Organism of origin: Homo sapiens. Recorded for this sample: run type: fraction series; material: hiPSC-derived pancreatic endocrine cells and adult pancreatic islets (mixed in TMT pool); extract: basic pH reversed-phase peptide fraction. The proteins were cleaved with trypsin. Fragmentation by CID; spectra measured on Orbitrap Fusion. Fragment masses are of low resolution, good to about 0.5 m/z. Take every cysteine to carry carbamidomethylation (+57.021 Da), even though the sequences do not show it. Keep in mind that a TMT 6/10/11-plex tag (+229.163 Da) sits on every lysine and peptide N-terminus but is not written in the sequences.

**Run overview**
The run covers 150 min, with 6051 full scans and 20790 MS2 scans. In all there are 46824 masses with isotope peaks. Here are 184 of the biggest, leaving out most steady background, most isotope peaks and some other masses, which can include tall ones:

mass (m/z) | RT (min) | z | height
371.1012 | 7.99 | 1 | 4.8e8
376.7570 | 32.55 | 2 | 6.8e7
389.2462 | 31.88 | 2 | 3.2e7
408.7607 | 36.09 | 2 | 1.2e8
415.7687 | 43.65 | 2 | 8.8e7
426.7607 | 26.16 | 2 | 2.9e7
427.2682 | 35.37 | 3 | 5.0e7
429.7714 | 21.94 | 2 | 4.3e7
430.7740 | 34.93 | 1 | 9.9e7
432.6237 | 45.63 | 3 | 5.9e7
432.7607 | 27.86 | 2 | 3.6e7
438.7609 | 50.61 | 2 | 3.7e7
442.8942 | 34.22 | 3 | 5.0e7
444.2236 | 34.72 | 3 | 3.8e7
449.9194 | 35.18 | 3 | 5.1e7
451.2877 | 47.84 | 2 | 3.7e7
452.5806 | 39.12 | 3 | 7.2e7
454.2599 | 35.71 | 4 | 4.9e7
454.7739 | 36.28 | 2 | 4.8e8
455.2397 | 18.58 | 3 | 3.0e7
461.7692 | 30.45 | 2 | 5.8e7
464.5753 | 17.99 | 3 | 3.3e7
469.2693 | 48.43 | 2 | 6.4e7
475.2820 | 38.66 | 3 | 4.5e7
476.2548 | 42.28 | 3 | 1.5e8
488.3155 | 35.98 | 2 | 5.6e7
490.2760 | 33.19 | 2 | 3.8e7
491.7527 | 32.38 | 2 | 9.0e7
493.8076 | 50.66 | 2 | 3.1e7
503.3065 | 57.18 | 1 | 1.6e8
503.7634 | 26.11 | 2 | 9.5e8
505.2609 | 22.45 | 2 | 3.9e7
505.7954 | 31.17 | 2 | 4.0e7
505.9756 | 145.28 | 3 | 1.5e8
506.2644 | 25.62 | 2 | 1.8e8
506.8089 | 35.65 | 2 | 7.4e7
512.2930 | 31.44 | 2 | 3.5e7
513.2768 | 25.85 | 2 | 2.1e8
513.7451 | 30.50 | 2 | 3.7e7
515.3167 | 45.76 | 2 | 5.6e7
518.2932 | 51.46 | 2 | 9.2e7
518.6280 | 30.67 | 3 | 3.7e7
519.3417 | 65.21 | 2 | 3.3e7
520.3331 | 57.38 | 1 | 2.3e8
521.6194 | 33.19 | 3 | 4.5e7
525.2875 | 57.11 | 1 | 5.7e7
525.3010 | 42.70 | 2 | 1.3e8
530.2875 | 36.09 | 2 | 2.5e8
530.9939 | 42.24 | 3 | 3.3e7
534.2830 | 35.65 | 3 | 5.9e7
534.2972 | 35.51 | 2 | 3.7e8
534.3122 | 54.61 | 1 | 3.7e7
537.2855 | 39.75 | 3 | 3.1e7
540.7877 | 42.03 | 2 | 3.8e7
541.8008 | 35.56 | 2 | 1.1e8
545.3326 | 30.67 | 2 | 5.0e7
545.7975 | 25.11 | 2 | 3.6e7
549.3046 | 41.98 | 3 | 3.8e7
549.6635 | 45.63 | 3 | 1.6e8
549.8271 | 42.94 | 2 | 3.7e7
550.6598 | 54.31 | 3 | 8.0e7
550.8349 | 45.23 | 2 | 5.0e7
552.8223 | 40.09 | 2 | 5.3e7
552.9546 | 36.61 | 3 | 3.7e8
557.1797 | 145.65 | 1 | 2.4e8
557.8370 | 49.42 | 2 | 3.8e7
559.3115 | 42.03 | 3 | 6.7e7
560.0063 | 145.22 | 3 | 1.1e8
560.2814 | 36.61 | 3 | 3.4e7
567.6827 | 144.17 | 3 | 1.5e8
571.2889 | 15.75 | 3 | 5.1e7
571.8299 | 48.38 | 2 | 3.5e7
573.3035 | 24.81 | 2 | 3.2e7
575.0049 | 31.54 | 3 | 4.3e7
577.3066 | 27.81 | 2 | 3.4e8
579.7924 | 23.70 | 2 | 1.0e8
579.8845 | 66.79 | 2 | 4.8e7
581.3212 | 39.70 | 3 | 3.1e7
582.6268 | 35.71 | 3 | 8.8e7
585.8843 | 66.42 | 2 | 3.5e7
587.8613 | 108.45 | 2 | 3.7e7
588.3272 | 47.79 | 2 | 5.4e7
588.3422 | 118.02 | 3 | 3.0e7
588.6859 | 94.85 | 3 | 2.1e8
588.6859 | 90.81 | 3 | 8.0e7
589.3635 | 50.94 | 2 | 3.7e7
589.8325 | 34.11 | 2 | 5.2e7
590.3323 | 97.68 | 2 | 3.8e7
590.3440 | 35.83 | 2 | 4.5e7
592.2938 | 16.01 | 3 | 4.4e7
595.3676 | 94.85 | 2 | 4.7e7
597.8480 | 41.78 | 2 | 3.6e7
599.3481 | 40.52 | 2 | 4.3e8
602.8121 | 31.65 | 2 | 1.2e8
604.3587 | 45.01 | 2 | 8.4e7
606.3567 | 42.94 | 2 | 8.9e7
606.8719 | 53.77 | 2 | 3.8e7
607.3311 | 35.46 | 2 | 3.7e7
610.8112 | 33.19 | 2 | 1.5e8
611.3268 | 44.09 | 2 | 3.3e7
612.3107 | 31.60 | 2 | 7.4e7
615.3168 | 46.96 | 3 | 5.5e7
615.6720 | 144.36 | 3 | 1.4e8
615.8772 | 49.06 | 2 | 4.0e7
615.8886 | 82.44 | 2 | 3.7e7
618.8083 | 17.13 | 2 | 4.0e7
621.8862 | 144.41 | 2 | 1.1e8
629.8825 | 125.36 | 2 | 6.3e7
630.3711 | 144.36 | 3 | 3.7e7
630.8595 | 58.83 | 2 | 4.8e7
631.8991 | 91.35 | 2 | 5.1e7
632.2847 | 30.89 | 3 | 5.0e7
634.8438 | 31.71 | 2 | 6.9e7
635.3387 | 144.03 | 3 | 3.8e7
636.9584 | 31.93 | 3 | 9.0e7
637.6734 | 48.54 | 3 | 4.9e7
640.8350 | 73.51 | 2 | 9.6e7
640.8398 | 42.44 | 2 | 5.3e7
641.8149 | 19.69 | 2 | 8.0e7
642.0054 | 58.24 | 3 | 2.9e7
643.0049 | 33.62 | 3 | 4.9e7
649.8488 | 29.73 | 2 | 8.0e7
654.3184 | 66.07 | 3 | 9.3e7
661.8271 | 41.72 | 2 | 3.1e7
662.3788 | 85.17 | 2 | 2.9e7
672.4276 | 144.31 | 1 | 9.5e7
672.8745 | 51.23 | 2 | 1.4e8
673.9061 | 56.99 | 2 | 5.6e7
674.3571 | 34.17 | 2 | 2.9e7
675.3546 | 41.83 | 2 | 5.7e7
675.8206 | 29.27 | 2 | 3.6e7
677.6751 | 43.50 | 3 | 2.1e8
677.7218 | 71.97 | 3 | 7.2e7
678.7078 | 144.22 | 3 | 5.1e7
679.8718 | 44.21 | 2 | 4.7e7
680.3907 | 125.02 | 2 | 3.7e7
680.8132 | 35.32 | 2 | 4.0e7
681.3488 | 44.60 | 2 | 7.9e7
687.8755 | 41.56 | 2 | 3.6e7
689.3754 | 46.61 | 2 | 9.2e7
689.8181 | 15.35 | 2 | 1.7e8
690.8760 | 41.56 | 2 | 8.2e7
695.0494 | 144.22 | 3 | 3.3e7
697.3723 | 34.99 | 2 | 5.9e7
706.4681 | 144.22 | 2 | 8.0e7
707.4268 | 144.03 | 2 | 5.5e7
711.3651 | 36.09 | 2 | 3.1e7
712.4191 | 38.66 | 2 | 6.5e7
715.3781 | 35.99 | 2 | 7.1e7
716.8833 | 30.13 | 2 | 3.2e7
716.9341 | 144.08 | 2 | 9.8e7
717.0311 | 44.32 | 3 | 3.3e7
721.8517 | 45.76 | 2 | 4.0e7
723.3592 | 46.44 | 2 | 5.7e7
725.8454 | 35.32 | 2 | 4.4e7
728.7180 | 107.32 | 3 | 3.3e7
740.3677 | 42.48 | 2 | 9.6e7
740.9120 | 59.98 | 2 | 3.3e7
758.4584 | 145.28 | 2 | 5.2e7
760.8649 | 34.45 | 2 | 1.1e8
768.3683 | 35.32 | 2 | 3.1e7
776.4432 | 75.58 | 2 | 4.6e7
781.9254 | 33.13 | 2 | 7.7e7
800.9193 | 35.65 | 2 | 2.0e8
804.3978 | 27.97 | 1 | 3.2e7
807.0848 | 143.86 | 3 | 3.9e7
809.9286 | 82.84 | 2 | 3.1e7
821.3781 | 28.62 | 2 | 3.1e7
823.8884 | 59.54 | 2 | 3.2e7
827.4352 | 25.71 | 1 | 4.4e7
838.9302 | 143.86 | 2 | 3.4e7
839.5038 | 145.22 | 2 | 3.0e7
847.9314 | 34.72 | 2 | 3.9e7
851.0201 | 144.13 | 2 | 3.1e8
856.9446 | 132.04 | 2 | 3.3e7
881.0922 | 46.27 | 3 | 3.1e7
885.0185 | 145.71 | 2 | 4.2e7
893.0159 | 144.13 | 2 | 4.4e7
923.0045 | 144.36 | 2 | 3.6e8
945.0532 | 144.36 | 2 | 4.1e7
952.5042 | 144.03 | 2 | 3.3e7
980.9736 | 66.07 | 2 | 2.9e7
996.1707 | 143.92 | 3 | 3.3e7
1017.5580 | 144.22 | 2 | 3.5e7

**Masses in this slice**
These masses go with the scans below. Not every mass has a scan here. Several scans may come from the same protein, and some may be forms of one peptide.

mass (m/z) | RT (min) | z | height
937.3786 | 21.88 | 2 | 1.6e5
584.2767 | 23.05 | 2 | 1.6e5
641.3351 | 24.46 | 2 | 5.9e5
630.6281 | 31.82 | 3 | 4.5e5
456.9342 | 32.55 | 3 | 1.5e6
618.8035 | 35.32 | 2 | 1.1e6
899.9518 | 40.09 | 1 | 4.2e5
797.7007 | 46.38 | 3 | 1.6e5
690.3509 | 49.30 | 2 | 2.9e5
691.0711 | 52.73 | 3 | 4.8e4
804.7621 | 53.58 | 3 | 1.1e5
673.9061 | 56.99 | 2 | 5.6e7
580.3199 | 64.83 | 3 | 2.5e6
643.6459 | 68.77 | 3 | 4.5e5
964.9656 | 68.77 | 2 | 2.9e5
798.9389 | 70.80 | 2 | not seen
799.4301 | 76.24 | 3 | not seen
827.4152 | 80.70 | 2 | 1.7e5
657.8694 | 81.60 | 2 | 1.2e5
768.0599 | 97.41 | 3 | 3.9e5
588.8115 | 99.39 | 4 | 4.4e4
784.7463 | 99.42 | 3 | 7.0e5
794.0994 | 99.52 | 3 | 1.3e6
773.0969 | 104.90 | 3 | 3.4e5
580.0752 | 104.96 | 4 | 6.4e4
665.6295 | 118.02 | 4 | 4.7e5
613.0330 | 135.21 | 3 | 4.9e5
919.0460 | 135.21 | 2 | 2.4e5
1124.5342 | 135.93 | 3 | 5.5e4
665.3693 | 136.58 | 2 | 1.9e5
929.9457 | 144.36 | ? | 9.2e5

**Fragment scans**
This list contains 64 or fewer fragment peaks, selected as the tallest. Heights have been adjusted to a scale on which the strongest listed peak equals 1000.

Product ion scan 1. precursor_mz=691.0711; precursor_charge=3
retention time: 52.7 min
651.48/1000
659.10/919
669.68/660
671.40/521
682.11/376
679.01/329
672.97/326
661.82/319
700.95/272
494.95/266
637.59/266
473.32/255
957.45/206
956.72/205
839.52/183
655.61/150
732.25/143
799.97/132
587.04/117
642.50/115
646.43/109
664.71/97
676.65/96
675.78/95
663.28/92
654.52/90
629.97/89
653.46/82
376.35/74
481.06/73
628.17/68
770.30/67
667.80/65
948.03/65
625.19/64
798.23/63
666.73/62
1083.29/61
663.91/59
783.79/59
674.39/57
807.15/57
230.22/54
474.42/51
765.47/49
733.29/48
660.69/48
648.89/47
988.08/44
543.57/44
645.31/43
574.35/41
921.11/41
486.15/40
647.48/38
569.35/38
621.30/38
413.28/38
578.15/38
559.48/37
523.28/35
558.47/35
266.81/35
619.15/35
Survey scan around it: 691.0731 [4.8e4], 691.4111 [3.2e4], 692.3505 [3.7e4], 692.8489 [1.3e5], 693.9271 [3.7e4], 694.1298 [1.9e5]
Best candidate: GSQKEPSEVPTPK
Assignment confidence: confident
Peaks accounted for:
376.35: y(1) +K
473.32: y(2) +P
574.35: y(3) +T
671.40: y(4) +P
494.95: b(5)++
543.57: b(6)++ +P
587.04: b(7)++ +S
651.48: b(8)++ +E
700.95: b(9)++ +V
799.97: b(11)++ +PT
653.46: y(4)-H2O
654.52: y(4)-NH3
642.50: b(8)-H2O++
839.52: b(12)-H2O++

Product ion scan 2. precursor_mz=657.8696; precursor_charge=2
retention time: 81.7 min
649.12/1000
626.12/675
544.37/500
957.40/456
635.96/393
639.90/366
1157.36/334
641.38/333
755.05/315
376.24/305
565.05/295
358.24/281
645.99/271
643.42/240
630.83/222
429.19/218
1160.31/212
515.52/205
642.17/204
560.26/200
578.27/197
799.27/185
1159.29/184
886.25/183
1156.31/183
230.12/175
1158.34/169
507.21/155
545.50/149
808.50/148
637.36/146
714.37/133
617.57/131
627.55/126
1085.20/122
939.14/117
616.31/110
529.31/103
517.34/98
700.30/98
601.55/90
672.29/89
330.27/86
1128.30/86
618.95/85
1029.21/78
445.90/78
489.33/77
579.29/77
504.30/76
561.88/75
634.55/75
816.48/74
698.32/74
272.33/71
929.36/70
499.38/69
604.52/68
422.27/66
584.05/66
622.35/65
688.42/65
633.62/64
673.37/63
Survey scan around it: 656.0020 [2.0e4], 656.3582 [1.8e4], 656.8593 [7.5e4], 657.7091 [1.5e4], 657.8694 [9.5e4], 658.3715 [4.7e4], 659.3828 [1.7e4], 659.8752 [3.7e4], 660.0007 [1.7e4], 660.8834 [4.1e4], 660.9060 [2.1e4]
Best candidate: QAMTFMK
Assignment confidence: fairly confident
Peaks accounted for:
376.24: y(1) +K
507.21: y(2) +M
957.40: y(6)
429.19: b(2) +QA
560.26: b(3) +M
489.33: y(2)-H2O
637.36: y(3)-NH3
330.27: a(1)
358.24: b(1) or y(1)-H2O
649.12: precursor-H2O++

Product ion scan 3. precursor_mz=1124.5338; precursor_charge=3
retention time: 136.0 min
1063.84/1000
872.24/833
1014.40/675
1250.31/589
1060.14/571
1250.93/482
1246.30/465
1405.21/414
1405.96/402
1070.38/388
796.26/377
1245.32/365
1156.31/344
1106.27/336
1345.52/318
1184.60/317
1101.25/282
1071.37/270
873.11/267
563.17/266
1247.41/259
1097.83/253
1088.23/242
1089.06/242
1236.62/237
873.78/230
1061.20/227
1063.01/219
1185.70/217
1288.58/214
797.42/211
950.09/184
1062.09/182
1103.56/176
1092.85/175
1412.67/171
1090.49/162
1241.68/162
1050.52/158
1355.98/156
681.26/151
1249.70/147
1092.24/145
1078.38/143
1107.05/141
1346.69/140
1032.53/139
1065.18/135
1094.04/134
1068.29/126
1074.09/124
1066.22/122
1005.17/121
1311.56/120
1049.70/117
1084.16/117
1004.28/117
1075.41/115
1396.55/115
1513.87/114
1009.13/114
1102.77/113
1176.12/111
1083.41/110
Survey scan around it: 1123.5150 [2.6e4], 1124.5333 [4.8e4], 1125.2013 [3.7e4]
Best candidate: unidentified

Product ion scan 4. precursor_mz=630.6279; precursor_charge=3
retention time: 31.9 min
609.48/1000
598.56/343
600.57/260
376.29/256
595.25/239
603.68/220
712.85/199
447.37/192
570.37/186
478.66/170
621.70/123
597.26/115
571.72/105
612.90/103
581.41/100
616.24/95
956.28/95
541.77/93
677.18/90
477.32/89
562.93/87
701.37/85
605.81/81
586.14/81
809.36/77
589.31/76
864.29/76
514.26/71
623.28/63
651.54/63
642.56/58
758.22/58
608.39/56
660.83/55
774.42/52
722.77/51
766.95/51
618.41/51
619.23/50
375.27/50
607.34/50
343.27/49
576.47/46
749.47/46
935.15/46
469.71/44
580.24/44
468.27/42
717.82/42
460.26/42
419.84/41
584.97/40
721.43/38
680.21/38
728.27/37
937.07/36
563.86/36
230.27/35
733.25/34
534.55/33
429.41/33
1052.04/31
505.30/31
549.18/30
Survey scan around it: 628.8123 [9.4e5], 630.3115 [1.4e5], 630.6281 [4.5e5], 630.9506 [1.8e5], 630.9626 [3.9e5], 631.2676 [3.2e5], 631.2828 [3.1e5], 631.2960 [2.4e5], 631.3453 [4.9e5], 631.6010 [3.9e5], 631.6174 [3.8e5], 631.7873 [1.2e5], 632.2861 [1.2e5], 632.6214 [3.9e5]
Best candidate: GGTM(+15.99)ETDDHMGGIPAR
Assignment confidence: confident
Peaks accounted for:
343.27: y(3) +PAR
570.37: y(6) +GGI
701.37: y(7) +M
419.84: y(8)++ +H
477.32: y(9)++ +D
721.43: b(5)
595.25: b(9)++
660.83: b(10)++ +M
717.82: b(12)++ +GG

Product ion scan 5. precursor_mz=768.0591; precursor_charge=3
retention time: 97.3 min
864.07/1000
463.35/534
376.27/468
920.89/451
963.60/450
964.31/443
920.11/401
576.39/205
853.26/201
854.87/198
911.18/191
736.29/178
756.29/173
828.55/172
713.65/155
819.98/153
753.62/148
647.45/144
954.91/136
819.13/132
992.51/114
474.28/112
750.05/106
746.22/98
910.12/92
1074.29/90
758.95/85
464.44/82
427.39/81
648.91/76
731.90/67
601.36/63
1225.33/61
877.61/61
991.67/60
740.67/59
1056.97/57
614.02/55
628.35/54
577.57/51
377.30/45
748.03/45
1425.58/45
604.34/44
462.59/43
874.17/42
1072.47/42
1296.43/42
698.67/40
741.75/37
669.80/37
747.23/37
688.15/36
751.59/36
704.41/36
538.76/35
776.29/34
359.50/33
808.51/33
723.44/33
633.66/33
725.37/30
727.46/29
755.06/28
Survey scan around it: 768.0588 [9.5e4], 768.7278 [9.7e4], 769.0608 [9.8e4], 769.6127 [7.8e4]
Best candidate: EDPGPGAGPSMAETEALSK
Assignment confidence: confident
Peaks accounted for:
376.27: y(1) +K
463.35: y(2) +S
576.39: y(3) +L
647.45: y(4) +A
877.61: y(6) +TE
474.28: b(2) +ED
628.35: b(4) +PG
427.39: b(7)++ +PGA
1425.58: b(13)
713.65: b(13)++
828.55: b(15)++ +TE
864.07: b(16)++ +A
920.89: b(17)++ +L
964.31: b(18)++ +S
538.76: b(10)-H2O++
704.41: b(13)-H2O++
854.87: b(16)-H2O++
954.91: b(18)-H2O++
377.30: y(1) M+1
464.44: y(2) M+1
577.57: y(3) M+1

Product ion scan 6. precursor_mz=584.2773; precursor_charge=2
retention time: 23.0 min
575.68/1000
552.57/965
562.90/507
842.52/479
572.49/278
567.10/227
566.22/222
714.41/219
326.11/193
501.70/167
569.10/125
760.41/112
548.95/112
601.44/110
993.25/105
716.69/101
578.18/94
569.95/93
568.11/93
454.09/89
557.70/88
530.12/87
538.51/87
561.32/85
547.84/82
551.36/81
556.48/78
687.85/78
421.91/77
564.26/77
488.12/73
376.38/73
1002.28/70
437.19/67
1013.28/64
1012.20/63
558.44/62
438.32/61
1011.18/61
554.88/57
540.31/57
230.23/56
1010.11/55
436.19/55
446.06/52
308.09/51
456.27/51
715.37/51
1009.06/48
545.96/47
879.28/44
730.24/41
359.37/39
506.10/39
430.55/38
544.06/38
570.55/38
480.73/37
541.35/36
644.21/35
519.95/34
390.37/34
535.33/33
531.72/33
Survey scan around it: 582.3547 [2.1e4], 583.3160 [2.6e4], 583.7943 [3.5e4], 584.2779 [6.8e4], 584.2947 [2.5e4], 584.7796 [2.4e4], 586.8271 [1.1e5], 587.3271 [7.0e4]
Best candidate: HAYLQCM(+15.99)
Assignment confidence: confident
Peaks accounted for:
326.11: y(2) +CM(+15.99)
454.09: y(3) +Q
567.10: y(4) +L
730.24: y(5) +Y
601.44: b(3) +HAY
714.41: b(4) +L
842.52: b(5) +Q
308.09: y(2)-H2O
436.19: y(3)-H2O
437.19: y(3)-NH3
575.68: precursor-H2O++
568.11: y(4) M+1
715.37: b(4) M+1

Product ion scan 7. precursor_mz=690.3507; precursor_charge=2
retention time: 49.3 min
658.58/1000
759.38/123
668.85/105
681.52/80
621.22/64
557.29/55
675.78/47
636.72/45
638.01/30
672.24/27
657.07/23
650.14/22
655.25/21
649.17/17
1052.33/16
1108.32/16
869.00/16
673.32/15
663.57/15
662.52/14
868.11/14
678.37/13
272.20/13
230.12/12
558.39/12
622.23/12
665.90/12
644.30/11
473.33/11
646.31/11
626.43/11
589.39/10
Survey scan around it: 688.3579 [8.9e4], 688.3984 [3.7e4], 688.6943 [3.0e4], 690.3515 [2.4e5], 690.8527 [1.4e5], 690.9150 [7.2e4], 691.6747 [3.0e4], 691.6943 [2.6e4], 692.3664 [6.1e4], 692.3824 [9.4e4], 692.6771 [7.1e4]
Best candidate: ATNQDWM(+15.99)LR
Assignment confidence: fairly confident
Peaks accounted for:
621.22: y(4)
759.38: b(5)
681.52: precursor-H2O++
622.23: y(4) M+1

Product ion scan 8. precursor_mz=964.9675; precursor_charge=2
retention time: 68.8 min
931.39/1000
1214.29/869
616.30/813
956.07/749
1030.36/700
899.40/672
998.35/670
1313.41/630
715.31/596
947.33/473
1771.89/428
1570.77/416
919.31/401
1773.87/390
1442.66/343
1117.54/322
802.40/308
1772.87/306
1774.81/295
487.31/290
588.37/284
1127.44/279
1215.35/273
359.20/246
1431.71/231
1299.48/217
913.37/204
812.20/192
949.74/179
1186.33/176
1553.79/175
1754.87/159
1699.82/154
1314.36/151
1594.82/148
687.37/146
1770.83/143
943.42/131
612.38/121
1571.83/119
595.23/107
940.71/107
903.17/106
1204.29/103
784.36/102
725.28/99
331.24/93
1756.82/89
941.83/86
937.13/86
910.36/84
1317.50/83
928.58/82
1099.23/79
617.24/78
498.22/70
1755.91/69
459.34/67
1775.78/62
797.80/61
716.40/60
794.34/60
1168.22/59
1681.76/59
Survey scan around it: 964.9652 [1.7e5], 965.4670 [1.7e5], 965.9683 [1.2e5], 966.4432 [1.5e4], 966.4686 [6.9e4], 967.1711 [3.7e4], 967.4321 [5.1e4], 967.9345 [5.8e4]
Best candidate: EQEVSEVSSLNYCR
Assignment confidence: confident
Peaks accounted for:
498.22: y(3) +YCR
612.38: y(4) +N
725.28: y(5) +L
812.20: y(6) +S
899.40: y(7) +S
998.35: y(8) +V
1127.44: y(9) +E
1214.29: y(10) +S
1313.41: y(11) +V
1442.66: y(12) +E
1570.77: y(13) +Q
359.20: b(1) +E
487.31: b(2) +Q
616.30: b(3) +E
715.31: b(4) +V
802.40: b(5) +S
931.39: b(6) +E
1030.36: b(7) +V
1117.54: b(8) +S
1317.50: b(10) +SL
1431.71: b(11) +N
1594.82: b(12) +Y
1754.87: b(13) +C
595.23: y(4)-NH3
794.34: y(6)-H2O
1553.79: y(13)-NH3
784.36: b(5)-H2O
913.37: b(6)-H2O
331.24: a(1)
459.34: a(2)
588.37: a(3)
687.37: a(4)
956.07: precursor-H2O++
617.24: b(3) M+1
716.40: b(4) M+1
1215.35: y(10) M+1
1314.36: y(11) M+1
1571.83: y(13) M+1
1755.91: b(13) M+1

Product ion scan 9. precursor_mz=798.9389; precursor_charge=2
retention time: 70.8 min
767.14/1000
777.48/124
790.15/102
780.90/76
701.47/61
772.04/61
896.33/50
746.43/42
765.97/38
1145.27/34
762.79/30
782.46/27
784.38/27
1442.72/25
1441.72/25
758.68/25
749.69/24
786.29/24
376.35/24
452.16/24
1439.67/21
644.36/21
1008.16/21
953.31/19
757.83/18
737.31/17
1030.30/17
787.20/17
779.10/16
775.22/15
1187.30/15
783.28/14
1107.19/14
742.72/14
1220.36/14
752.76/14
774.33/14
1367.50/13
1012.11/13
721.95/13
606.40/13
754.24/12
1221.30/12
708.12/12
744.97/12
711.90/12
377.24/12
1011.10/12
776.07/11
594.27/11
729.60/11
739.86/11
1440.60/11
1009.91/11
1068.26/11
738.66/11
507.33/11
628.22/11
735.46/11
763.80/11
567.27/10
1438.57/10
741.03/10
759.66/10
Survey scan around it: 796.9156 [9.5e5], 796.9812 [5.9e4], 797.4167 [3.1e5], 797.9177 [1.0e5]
Best candidate: M(+15.99)IVCNQVMK
Assignment confidence: fairly confident
Peaks accounted for:
376.35: y(1) +K
749.69: b(4)
790.15: precursor-H2O++

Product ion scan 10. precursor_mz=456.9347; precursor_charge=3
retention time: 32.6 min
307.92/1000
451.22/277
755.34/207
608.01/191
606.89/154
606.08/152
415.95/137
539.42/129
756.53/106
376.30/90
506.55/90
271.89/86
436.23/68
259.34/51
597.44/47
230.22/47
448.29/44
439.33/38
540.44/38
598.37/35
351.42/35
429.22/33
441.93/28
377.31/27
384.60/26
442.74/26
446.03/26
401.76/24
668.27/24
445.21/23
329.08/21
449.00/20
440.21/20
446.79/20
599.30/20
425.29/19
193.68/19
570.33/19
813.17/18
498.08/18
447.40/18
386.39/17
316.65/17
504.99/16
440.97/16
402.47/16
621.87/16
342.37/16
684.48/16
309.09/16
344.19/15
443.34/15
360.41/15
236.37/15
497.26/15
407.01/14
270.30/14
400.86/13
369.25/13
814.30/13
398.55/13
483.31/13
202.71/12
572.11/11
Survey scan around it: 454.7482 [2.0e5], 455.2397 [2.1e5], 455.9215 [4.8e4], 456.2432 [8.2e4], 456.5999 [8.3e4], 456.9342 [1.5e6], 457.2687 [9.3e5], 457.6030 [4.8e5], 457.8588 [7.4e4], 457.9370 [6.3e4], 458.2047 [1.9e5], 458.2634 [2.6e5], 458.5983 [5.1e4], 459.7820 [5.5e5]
Best candidate: RLDSEYK
Assignment confidence: confident
Peaks accounted for:
376.30: y(1) +K
539.42: y(2) +Y
668.27: y(3) +E
755.34: y(4) +S
307.92: b(3)++ +RLD
351.42: b(4)++ +S
415.95: b(5)++ +E
597.44: b(3)-NH3
451.22: precursor-H2O+++
377.31: y(1) M+1
540.44: y(2) M+1
756.53: y(4) M+1

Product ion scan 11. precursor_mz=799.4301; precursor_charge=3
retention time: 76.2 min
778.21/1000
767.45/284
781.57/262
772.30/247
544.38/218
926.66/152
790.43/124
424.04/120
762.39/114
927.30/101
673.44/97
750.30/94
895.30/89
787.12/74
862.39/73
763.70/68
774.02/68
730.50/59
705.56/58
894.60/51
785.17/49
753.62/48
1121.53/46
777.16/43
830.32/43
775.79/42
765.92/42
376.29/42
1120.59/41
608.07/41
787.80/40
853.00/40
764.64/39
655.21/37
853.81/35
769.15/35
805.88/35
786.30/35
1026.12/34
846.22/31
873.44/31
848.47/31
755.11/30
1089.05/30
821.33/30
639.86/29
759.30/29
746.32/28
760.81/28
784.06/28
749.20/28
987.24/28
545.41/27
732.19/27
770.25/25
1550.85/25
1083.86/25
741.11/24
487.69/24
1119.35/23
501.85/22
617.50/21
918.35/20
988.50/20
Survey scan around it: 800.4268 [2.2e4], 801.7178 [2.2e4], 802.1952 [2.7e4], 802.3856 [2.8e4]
Best candidate: SGKDGVM(+15.99)EMNSIEPAK
Assignment confidence: fairly confident
Runners-up: SGKDGVMEM(+15.99)NSIEPAK [doubtful]
These differ only in where the modification sits.
Peaks accounted for, assuming the first:
376.29: y(1) +K
544.38: y(3) +PA
673.44: y(4) +E
873.44: y(6) +SI
1550.85: y(12)
424.04: b(4)++
501.85: b(6)++ +GV
639.86: b(8)++ +M(+15.99)E
705.56: b(9)++ +M
762.39: b(10)++ +N
805.88: b(11)++ +S
862.39: b(12)++ +I
926.66: b(13)++ +E
545.41: y(3) M+1

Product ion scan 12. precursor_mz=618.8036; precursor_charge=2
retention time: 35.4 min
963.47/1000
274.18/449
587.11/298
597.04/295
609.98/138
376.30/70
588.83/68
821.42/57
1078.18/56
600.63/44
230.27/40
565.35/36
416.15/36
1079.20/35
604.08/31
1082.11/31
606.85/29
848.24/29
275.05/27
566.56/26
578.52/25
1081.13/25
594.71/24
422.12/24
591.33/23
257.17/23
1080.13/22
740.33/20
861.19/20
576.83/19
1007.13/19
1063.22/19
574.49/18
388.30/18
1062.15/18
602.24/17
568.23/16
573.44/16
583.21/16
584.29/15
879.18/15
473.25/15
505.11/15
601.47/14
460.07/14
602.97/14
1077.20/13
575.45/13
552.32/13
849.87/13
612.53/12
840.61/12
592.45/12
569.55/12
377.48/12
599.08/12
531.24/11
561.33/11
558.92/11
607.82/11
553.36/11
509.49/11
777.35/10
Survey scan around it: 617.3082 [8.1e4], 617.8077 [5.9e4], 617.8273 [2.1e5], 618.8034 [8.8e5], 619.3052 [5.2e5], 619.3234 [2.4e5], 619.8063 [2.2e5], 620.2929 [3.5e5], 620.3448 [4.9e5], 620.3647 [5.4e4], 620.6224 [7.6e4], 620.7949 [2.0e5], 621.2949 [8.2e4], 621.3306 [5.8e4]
Best candidate: WGGCSADVR
Assignment confidence: fairly confident
Peaks accounted for:
274.18: y(2) +VR
821.42: y(8)
416.15: b(1) +W
848.24: b(6)
963.47: b(7) +D
257.17: y(2)-NH3
609.98: precursor-H2O++

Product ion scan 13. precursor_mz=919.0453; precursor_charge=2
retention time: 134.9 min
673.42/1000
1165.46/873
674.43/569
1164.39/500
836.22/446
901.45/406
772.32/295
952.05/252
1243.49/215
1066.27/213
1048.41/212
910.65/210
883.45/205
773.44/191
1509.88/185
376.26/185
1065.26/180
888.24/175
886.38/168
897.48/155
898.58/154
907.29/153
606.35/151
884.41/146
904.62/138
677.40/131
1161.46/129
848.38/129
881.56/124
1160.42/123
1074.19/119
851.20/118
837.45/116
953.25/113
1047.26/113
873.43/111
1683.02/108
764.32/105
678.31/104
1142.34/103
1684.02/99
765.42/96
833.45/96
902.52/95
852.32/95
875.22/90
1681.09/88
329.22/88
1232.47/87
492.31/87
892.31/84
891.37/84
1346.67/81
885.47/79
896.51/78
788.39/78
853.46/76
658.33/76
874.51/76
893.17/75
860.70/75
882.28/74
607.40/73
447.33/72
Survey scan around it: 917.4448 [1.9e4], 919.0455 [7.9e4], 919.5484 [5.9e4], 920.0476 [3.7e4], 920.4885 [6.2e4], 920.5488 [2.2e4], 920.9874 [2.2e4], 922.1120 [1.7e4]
Best candidate: VYNASSTIVPSLK
Assignment confidence: confident
Peaks accounted for:
376.26: y(1) +K
772.32: y(5)
1160.42: y(9)
329.22: b(1) +V
492.31: b(2) +Y
606.35: b(3) +N
677.40: b(4) +A
764.32: b(5) +S
851.20: b(6) +S
1065.26: b(8) +TI
1164.39: b(9) +V
1047.26: b(8)-H2O
1048.41: b(8)-NH3
1243.49: b(10)-H2O
673.42: y(4) or y(11)++
607.40: b(3) M+1
773.44: y(5) M+1

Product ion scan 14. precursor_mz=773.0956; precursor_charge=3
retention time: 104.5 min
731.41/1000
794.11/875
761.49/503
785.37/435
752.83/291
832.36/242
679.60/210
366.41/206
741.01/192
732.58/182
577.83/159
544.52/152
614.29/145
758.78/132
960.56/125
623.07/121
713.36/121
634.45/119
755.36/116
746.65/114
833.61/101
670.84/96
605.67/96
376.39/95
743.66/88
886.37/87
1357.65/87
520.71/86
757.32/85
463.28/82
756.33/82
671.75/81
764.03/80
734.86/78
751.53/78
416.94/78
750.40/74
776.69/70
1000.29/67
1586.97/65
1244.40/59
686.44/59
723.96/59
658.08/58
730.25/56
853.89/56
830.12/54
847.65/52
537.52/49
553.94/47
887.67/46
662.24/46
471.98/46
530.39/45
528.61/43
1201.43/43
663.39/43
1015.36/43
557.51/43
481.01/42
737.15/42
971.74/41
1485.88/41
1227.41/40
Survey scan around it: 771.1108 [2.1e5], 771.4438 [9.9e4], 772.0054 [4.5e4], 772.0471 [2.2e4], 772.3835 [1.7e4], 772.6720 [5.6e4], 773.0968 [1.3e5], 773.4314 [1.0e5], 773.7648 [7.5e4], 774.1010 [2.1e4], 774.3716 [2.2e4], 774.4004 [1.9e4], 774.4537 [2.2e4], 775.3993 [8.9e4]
Best candidate: TLLEAENSR(+0.98)LQTPGGGSK
Assignment confidence: fairly confident
Peaks accounted for:
376.39: y(1) +K
463.28: y(2) +S
634.45: y(5) +GGG
731.41: y(6) +P
366.41: y(6)++
832.36: y(7) +T
416.94: y(7)++
960.56: y(8) +Q
481.01: y(8)++
537.52: y(9)++ +L
557.51: b(3) +TLL
686.44: b(4) +E
757.32: b(5) +A
886.37: b(6) +E
623.07: b(9)++ +NSR(+0.98)
1357.65: b(10) +L
679.60: b(10)++
1485.88: b(11) +Q
743.66: b(11)++
1586.97: b(12) +T
794.11: b(12)++
971.74: b(17)++
713.36: y(6)-H2O
833.61: b(13)-H2O++
614.29: b(9)-H2O++ or b(9)-NH3++
670.84: b(10)-H2O++ or b(10)-NH3++
785.37: b(12)-H2O++ or b(12)-NH3++
732.58: y(6) M+1

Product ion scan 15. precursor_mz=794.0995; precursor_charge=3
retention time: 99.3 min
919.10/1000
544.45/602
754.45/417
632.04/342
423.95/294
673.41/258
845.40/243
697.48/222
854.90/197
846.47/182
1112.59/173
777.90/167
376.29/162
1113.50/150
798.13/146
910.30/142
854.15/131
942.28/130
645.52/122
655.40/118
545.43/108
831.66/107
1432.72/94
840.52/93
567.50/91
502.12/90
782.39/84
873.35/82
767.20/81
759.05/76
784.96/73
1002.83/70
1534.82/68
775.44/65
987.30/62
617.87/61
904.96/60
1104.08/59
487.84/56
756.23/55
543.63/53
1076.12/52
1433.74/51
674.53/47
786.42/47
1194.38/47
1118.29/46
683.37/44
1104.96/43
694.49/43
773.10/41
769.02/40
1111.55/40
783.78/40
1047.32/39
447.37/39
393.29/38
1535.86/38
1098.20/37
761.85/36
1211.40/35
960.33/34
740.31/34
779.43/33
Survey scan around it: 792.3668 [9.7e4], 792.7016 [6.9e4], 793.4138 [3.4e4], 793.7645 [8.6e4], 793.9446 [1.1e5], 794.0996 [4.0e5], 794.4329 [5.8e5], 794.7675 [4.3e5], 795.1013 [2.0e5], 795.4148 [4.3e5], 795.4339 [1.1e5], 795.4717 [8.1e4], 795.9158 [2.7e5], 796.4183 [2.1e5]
Against scan 11, this peptide measures about 15.99 Da lighter. Shared peaks include that scan's b(4)++, b(6)++, y(1), y(3), y(4) and y(6). Moved by the same mass, divided by the ion's charge: scan 11's b(8)++ to 632.04, b(9)++ to 697.48, b(10)++ to 754.45, b(11)++ to 798.13, b(12)++ to 854.90.
Best candidate: SGKDGVMEMNSIEPAK
Assignment confidence: confident
Peaks accounted for:
376.29: y(1) +K
447.37: y(2) +A
544.45: y(3) +P
673.41: y(4) +E
786.42: y(5) +I
873.35: y(6) +S
1534.82: y(12)
423.95: b(4)++
502.12: b(6)++ +GV
567.50: b(7)++ +M
632.04: b(8)++ +E
697.48: b(9)++ +M
754.45: b(10)++ +N
798.13: b(11)++ +S
854.90: b(12)++ +I
919.10: b(13)++ +E
655.40: y(4)-H2O
759.05: y(12)-H2O++
845.40: b(12)-H2O++
545.43: y(3) M+1
674.53: y(4) M+1
1535.86: y(12) M+1

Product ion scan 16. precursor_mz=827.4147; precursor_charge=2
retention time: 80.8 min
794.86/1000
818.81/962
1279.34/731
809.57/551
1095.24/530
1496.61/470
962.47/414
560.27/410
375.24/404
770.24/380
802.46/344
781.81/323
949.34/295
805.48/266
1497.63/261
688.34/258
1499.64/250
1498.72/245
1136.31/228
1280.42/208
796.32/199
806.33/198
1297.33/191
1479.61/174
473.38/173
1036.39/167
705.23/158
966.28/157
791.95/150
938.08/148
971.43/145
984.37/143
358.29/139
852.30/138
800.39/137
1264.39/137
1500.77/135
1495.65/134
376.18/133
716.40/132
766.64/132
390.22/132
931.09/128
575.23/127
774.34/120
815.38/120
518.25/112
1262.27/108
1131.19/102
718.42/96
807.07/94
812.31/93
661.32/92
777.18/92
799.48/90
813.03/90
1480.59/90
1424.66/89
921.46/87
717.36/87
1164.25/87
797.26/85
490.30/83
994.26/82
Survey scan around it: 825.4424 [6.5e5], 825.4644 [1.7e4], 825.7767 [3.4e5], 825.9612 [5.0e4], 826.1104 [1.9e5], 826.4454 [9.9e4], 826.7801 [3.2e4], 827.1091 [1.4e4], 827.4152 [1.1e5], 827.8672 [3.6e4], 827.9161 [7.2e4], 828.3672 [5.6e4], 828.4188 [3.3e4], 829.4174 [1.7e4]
Best candidate: CQGLNFSGADLSR
Assignment confidence: confident
Peaks accounted for:
375.24: y(3) +LSR
705.23: y(7)
852.30: y(8) +F
966.28: y(9) +N
1136.31: y(11) +GL
1264.39: y(12) +Q
390.22: b(1) +C
518.25: b(2) +Q
575.23: b(3) +G
688.34: b(4) +L
802.46: b(5) +N
949.34: b(6) +F
1036.39: b(7) +S
1279.34: b(10) +GAD
1479.61: b(12) +LS
774.34: a(5)
490.30: y(4) or a(2)
818.81: precursor-H2O++
376.18: y(3) M+1
1280.42: b(10) M+1
1480.59: b(12) M+1

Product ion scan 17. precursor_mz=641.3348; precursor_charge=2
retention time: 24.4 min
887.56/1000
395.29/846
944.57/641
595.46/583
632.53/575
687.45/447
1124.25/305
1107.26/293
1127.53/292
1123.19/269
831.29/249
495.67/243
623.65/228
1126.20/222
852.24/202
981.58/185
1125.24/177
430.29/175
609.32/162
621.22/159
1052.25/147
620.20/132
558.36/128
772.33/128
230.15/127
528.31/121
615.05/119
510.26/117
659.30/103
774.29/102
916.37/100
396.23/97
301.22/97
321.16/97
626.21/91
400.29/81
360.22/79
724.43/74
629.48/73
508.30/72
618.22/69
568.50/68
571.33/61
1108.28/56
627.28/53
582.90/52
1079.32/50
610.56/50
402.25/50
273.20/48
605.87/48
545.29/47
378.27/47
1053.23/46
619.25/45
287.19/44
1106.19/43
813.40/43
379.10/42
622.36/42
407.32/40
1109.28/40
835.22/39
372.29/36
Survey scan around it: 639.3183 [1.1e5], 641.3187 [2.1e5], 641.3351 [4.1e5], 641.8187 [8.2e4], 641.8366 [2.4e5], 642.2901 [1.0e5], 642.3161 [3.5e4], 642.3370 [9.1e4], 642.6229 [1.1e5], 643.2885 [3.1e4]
Best candidate: AEQESGLYR
Assignment confidence: confident
Peaks accounted for:
508.30: y(4)
595.46: y(5) +S
724.43: y(6) +E
852.24: y(7) +Q
981.58: y(8) +E
301.22: b(1) +A
430.29: b(2) +E
558.36: b(3) +Q
687.45: b(4) +E
774.29: b(5) +S
831.29: b(6) +G
944.57: b(7) +L
321.16: y(2)-NH3
813.40: b(6)-H2O
273.20: a(1)
402.25: a(2)
632.53: precursor-H2O++

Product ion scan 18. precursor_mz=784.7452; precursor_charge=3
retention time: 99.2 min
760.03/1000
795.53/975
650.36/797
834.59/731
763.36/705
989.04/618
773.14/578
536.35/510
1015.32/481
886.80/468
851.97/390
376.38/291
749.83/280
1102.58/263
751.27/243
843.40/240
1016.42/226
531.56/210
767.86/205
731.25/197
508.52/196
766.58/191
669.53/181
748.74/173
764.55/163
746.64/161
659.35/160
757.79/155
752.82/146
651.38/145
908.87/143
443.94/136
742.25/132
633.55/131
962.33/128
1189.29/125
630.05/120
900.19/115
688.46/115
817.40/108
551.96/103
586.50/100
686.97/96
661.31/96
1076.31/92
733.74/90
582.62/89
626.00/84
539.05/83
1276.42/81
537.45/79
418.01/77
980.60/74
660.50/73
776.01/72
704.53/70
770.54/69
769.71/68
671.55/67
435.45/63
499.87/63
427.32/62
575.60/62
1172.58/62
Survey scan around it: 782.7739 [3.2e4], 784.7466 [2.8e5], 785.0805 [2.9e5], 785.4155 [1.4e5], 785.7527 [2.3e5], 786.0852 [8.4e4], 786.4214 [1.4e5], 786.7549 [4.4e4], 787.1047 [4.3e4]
Best candidate: STIQNLESSSNQALNCK
Assignment confidence: confident
Peaks accounted for:
376.38: y(1) +K
536.35: y(2) +C
650.36: y(3) +N
763.36: y(4) +L
834.59: y(5) +A
962.33: y(6) +Q
539.05: y(7)++ +N
582.62: y(8)++ +S
626.00: y(9)++ +S
669.53: y(10)++ +S
733.74: y(11)++ +E
531.56: b(3) +STI
659.35: b(4) +Q
886.80: b(6) +NL
1102.58: b(8) +ES
551.96: b(8)++
760.03: b(12)++
795.53: b(13)++ +A
851.97: b(14)++ +L
908.87: b(15)++ +N
989.04: b(16)++ +C
817.40: y(5)-NH3
1172.58: b(9)-NH3
586.50: b(9)-H2O++
630.05: b(10)-H2O++
686.97: b(11)-H2O++
900.19: b(15)-H2O++
537.45: y(2) M+1
651.38: y(3) M+1
660.50: b(4) M+1
764.55: y(4) M+1

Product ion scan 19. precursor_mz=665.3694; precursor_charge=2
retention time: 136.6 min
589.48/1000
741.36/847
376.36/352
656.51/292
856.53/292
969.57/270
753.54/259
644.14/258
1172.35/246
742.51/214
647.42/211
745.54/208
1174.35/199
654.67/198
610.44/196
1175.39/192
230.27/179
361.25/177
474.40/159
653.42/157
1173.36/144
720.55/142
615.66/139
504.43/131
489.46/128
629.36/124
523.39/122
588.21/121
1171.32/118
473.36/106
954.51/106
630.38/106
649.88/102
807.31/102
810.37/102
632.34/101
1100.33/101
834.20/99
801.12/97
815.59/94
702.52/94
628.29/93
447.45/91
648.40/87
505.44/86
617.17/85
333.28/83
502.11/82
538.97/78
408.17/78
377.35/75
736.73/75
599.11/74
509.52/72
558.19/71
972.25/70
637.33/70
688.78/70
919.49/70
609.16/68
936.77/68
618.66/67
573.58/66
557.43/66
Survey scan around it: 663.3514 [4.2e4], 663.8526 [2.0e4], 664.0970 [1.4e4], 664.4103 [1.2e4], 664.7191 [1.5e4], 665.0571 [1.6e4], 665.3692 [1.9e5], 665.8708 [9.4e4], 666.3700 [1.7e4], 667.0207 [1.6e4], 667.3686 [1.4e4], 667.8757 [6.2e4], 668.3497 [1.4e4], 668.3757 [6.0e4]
Best candidate: MLDMSFK
Assignment confidence: confident
Peaks accounted for:
376.36: y(1) +K
523.39: y(2) +F
610.44: y(3) +S
741.36: y(4) +M
856.53: y(5) +D
969.57: y(6) +L
361.25: b(1) +M
474.40: b(2) +L
589.48: b(3) +D
720.55: b(4) +M
954.51: b(6) +SF
702.52: b(4)-H2O
333.28: a(1)
656.51: precursor-H2O++
377.35: y(1) M+1
742.51: y(4) M+1

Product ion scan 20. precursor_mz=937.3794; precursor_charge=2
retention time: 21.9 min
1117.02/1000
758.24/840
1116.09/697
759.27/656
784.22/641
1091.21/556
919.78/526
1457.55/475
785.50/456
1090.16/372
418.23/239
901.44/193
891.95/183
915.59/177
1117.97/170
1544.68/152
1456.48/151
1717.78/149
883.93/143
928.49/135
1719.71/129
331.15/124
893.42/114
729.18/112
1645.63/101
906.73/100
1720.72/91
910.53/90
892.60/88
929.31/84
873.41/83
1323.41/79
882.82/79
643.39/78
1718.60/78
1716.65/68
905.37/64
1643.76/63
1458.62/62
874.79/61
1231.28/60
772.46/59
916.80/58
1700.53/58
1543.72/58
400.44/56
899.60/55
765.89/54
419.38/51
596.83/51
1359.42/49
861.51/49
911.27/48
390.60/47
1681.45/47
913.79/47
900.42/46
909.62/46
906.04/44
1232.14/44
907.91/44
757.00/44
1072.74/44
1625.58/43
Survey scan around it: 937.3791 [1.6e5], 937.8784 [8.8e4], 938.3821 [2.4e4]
Best candidate: TSPGADGCDTMCCGR
Assignment confidence: confident
Peaks accounted for:
784.22: y(6)
1231.28: y(10)
1359.42: y(12) +GA
1456.48: y(13) +P
729.18: y(13)++
772.46: y(14)++ +S
331.15: b(1) +T
418.23: b(2) +S
643.39: b(5) +PGA
758.24: b(6) +D
1681.45: b(14)-H2O
928.49: precursor-H2O++
419.38: b(2) M+1
1232.14: y(10) M+1

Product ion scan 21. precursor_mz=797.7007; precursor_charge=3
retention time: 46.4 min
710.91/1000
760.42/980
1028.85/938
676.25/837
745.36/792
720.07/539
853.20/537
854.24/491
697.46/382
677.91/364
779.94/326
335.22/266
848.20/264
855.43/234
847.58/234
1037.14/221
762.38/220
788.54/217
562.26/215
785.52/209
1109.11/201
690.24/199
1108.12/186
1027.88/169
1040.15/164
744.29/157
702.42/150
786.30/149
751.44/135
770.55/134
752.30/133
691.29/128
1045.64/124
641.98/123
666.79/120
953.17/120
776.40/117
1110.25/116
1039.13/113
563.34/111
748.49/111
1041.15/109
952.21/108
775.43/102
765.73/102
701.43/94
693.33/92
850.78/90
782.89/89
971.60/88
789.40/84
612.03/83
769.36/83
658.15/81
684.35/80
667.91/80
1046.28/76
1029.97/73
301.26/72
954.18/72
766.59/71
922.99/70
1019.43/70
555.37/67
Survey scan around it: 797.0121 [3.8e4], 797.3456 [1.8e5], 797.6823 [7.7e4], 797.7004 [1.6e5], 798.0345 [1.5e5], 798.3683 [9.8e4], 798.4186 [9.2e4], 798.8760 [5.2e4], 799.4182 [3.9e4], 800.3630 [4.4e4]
Best candidate: APPSDGRESLDTGSMGPGDCR
Assignment confidence: fairly confident
Peaks accounted for:
335.22: y(2) +CR
848.20: y(16)++
1046.28: y(20)++
301.26: b(1) +A
697.46: b(5)
677.91: b(11)++
971.60: b(18)++
1028.85: b(19)++ +D
1109.11: b(20)++ +C
775.43: y(7)-NH3
1019.43: y(10)-H2O

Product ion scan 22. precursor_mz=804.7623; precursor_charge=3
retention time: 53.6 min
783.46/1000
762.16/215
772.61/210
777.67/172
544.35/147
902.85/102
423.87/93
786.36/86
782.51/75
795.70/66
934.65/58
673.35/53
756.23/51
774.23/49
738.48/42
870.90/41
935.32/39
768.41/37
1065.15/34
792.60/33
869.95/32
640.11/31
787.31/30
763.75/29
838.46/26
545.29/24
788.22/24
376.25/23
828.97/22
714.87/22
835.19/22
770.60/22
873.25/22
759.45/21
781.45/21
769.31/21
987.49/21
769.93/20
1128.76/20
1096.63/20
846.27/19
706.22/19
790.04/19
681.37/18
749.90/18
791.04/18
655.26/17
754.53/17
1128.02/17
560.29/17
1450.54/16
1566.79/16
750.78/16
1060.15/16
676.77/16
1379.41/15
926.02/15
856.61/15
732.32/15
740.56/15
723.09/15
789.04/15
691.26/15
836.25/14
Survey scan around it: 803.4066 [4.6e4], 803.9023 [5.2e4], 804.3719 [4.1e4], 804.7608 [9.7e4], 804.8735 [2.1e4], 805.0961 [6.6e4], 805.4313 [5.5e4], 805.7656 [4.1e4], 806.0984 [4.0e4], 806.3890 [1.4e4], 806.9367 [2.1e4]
Relative to scan 11, this peptide measures about 16.00 Da heavier. Shared peaks include that scan's b(4)++, b(8)++, y(1), y(3) and y(4). Moved by the same mass, divided by the ion's charge: that scan's b(10)++ to 770.60.
Best candidate: SGKDGVM(+15.99)EM(+15.99)NSIEPAK
Assignment confidence: confident
Peaks accounted for:
376.25: y(1) +K
544.35: y(3) +PA
673.35: y(4) +E
786.36: y(5) +I
987.49: y(7) +NS
783.46: y(12)++
423.87: b(4)++
640.11: b(8)++
770.60: b(10)++ +M(+15.99)N
768.41: y(5)-H2O
762.16: b(10)-NH3++
545.29: y(3) M+1
769.31: y(5)-H2O M+1
787.31: y(5) M+1

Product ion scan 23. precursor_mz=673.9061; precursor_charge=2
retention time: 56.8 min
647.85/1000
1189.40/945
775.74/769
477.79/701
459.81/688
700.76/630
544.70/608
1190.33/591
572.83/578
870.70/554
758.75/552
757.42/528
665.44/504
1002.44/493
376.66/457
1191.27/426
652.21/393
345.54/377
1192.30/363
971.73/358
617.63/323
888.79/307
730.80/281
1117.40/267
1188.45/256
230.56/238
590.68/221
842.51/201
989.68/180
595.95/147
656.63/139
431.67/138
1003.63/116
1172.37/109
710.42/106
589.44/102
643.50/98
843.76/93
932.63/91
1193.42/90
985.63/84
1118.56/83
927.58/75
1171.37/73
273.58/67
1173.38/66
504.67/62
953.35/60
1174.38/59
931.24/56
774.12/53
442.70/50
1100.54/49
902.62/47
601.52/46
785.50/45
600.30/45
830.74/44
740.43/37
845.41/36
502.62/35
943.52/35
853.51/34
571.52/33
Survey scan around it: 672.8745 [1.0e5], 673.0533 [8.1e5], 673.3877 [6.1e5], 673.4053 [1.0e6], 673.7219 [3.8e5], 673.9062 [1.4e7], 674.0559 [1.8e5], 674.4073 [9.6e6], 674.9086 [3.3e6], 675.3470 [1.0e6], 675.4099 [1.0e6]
Best candidate: DNIQGITK
Assignment confidence: fairly confident
Peaks accounted for:
376.66: y(1) +K
477.79: y(2) +T
590.68: y(3) +I
647.85: y(4) +G
775.74: y(5) +Q
888.79: y(6) +I
345.54: b(1) +D
700.76: b(4) +NIQ
870.70: b(6) +GI
971.73: b(7) +T
431.67: a(2)
544.70: a(3)

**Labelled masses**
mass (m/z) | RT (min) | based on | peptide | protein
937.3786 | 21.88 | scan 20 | TSPGADGCDTMCCGR | WNT7B
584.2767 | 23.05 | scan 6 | HAYLQCM(+15.99) | GCN1
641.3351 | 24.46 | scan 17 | AEQESGLYR | MDN1
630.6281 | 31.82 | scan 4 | GGTM(+15.99)ETDDHMGGIPAR | PIP5K1A (or a close relative)
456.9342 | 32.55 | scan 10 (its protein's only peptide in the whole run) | RLDSEYK | TMEM19 (rests on one peptide)
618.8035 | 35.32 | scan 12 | WGGCSADVR | WNT7B
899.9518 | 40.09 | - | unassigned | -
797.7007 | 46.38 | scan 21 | APPSDGRESLDTGSMGPGDCR | KHNYN
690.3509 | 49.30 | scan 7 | ATNQDWM(+15.99)LR | MDN1
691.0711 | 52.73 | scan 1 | GSQKEPSEVPTPK | HMGA1
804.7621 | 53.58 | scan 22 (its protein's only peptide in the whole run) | SGKDGVM(+15.99)EM(+15.99)NSIEPAK | SLC2A3 (rests on one peptide)
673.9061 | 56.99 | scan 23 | DNIQGITK | H4C1 (or a close relative)
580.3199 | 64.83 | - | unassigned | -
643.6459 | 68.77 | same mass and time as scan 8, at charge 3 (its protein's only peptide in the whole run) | EQEVSEVSSLNYCR | RLF (rests on one peptide)
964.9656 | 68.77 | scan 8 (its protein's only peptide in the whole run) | EQEVSEVSSLNYCR | RLF (rests on one peptide)
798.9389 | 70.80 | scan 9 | M(+15.99)IVCNQVMK | BPTF
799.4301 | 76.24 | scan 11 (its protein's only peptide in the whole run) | SGKDGVM(+15.99)EMNSIEPAK (site uncertain) | SLC2A3 (rests on one peptide)
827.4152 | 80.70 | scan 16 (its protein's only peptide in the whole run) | CQGLNFSGADLSR | KCTD9 (rests on one peptide)
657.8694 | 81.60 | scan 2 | QAMTFMK | GCFC2
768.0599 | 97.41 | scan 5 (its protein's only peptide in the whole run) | EDPGPGAGPSMAETEALSK | HTATIP2 (rests on one peptide)
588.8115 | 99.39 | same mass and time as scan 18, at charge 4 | STIQNLESSSNQALNCK | GCFC2
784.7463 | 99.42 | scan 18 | STIQNLESSSNQALNCK | GCFC2
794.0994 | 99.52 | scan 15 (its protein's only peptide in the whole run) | SGKDGVMEMNSIEPAK | SLC2A3 (rests on one peptide)
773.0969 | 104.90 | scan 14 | TLLEAENSR(+0.98)LQTPGGGSK | NES
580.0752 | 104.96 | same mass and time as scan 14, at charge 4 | TLLEAENSR(+0.98)LQTPGGGSK | NES
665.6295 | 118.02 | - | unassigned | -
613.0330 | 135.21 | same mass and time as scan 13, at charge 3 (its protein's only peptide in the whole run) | VYNASSTIVPSLK | AAAS (rests on one peptide)
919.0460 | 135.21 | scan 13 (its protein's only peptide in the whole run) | VYNASSTIVPSLK | AAAS (rests on one peptide)
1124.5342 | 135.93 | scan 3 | unassigned | -
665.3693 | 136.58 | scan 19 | MLDMSFK | SYNE2
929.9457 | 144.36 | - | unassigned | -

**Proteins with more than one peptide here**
- Scans 2 and 18: 2 peptides of Intron Large complex component GCFC2 (GCFC2, P16383). These scans cover residues 305-321 and 358-364 of its 781 residues.
- Scans 7 and 17: 2 peptides of Midasin (MDN1, Q9NU22). These scans cover residues 2527-2535 and 3546-3554 of its 5596 residues.
- Scans 12 and 20: 2 peptides of Protein Wnt-7b (WNT7B, P56706). These scans cover residues 149-157 and 297-311 of its 349 residues.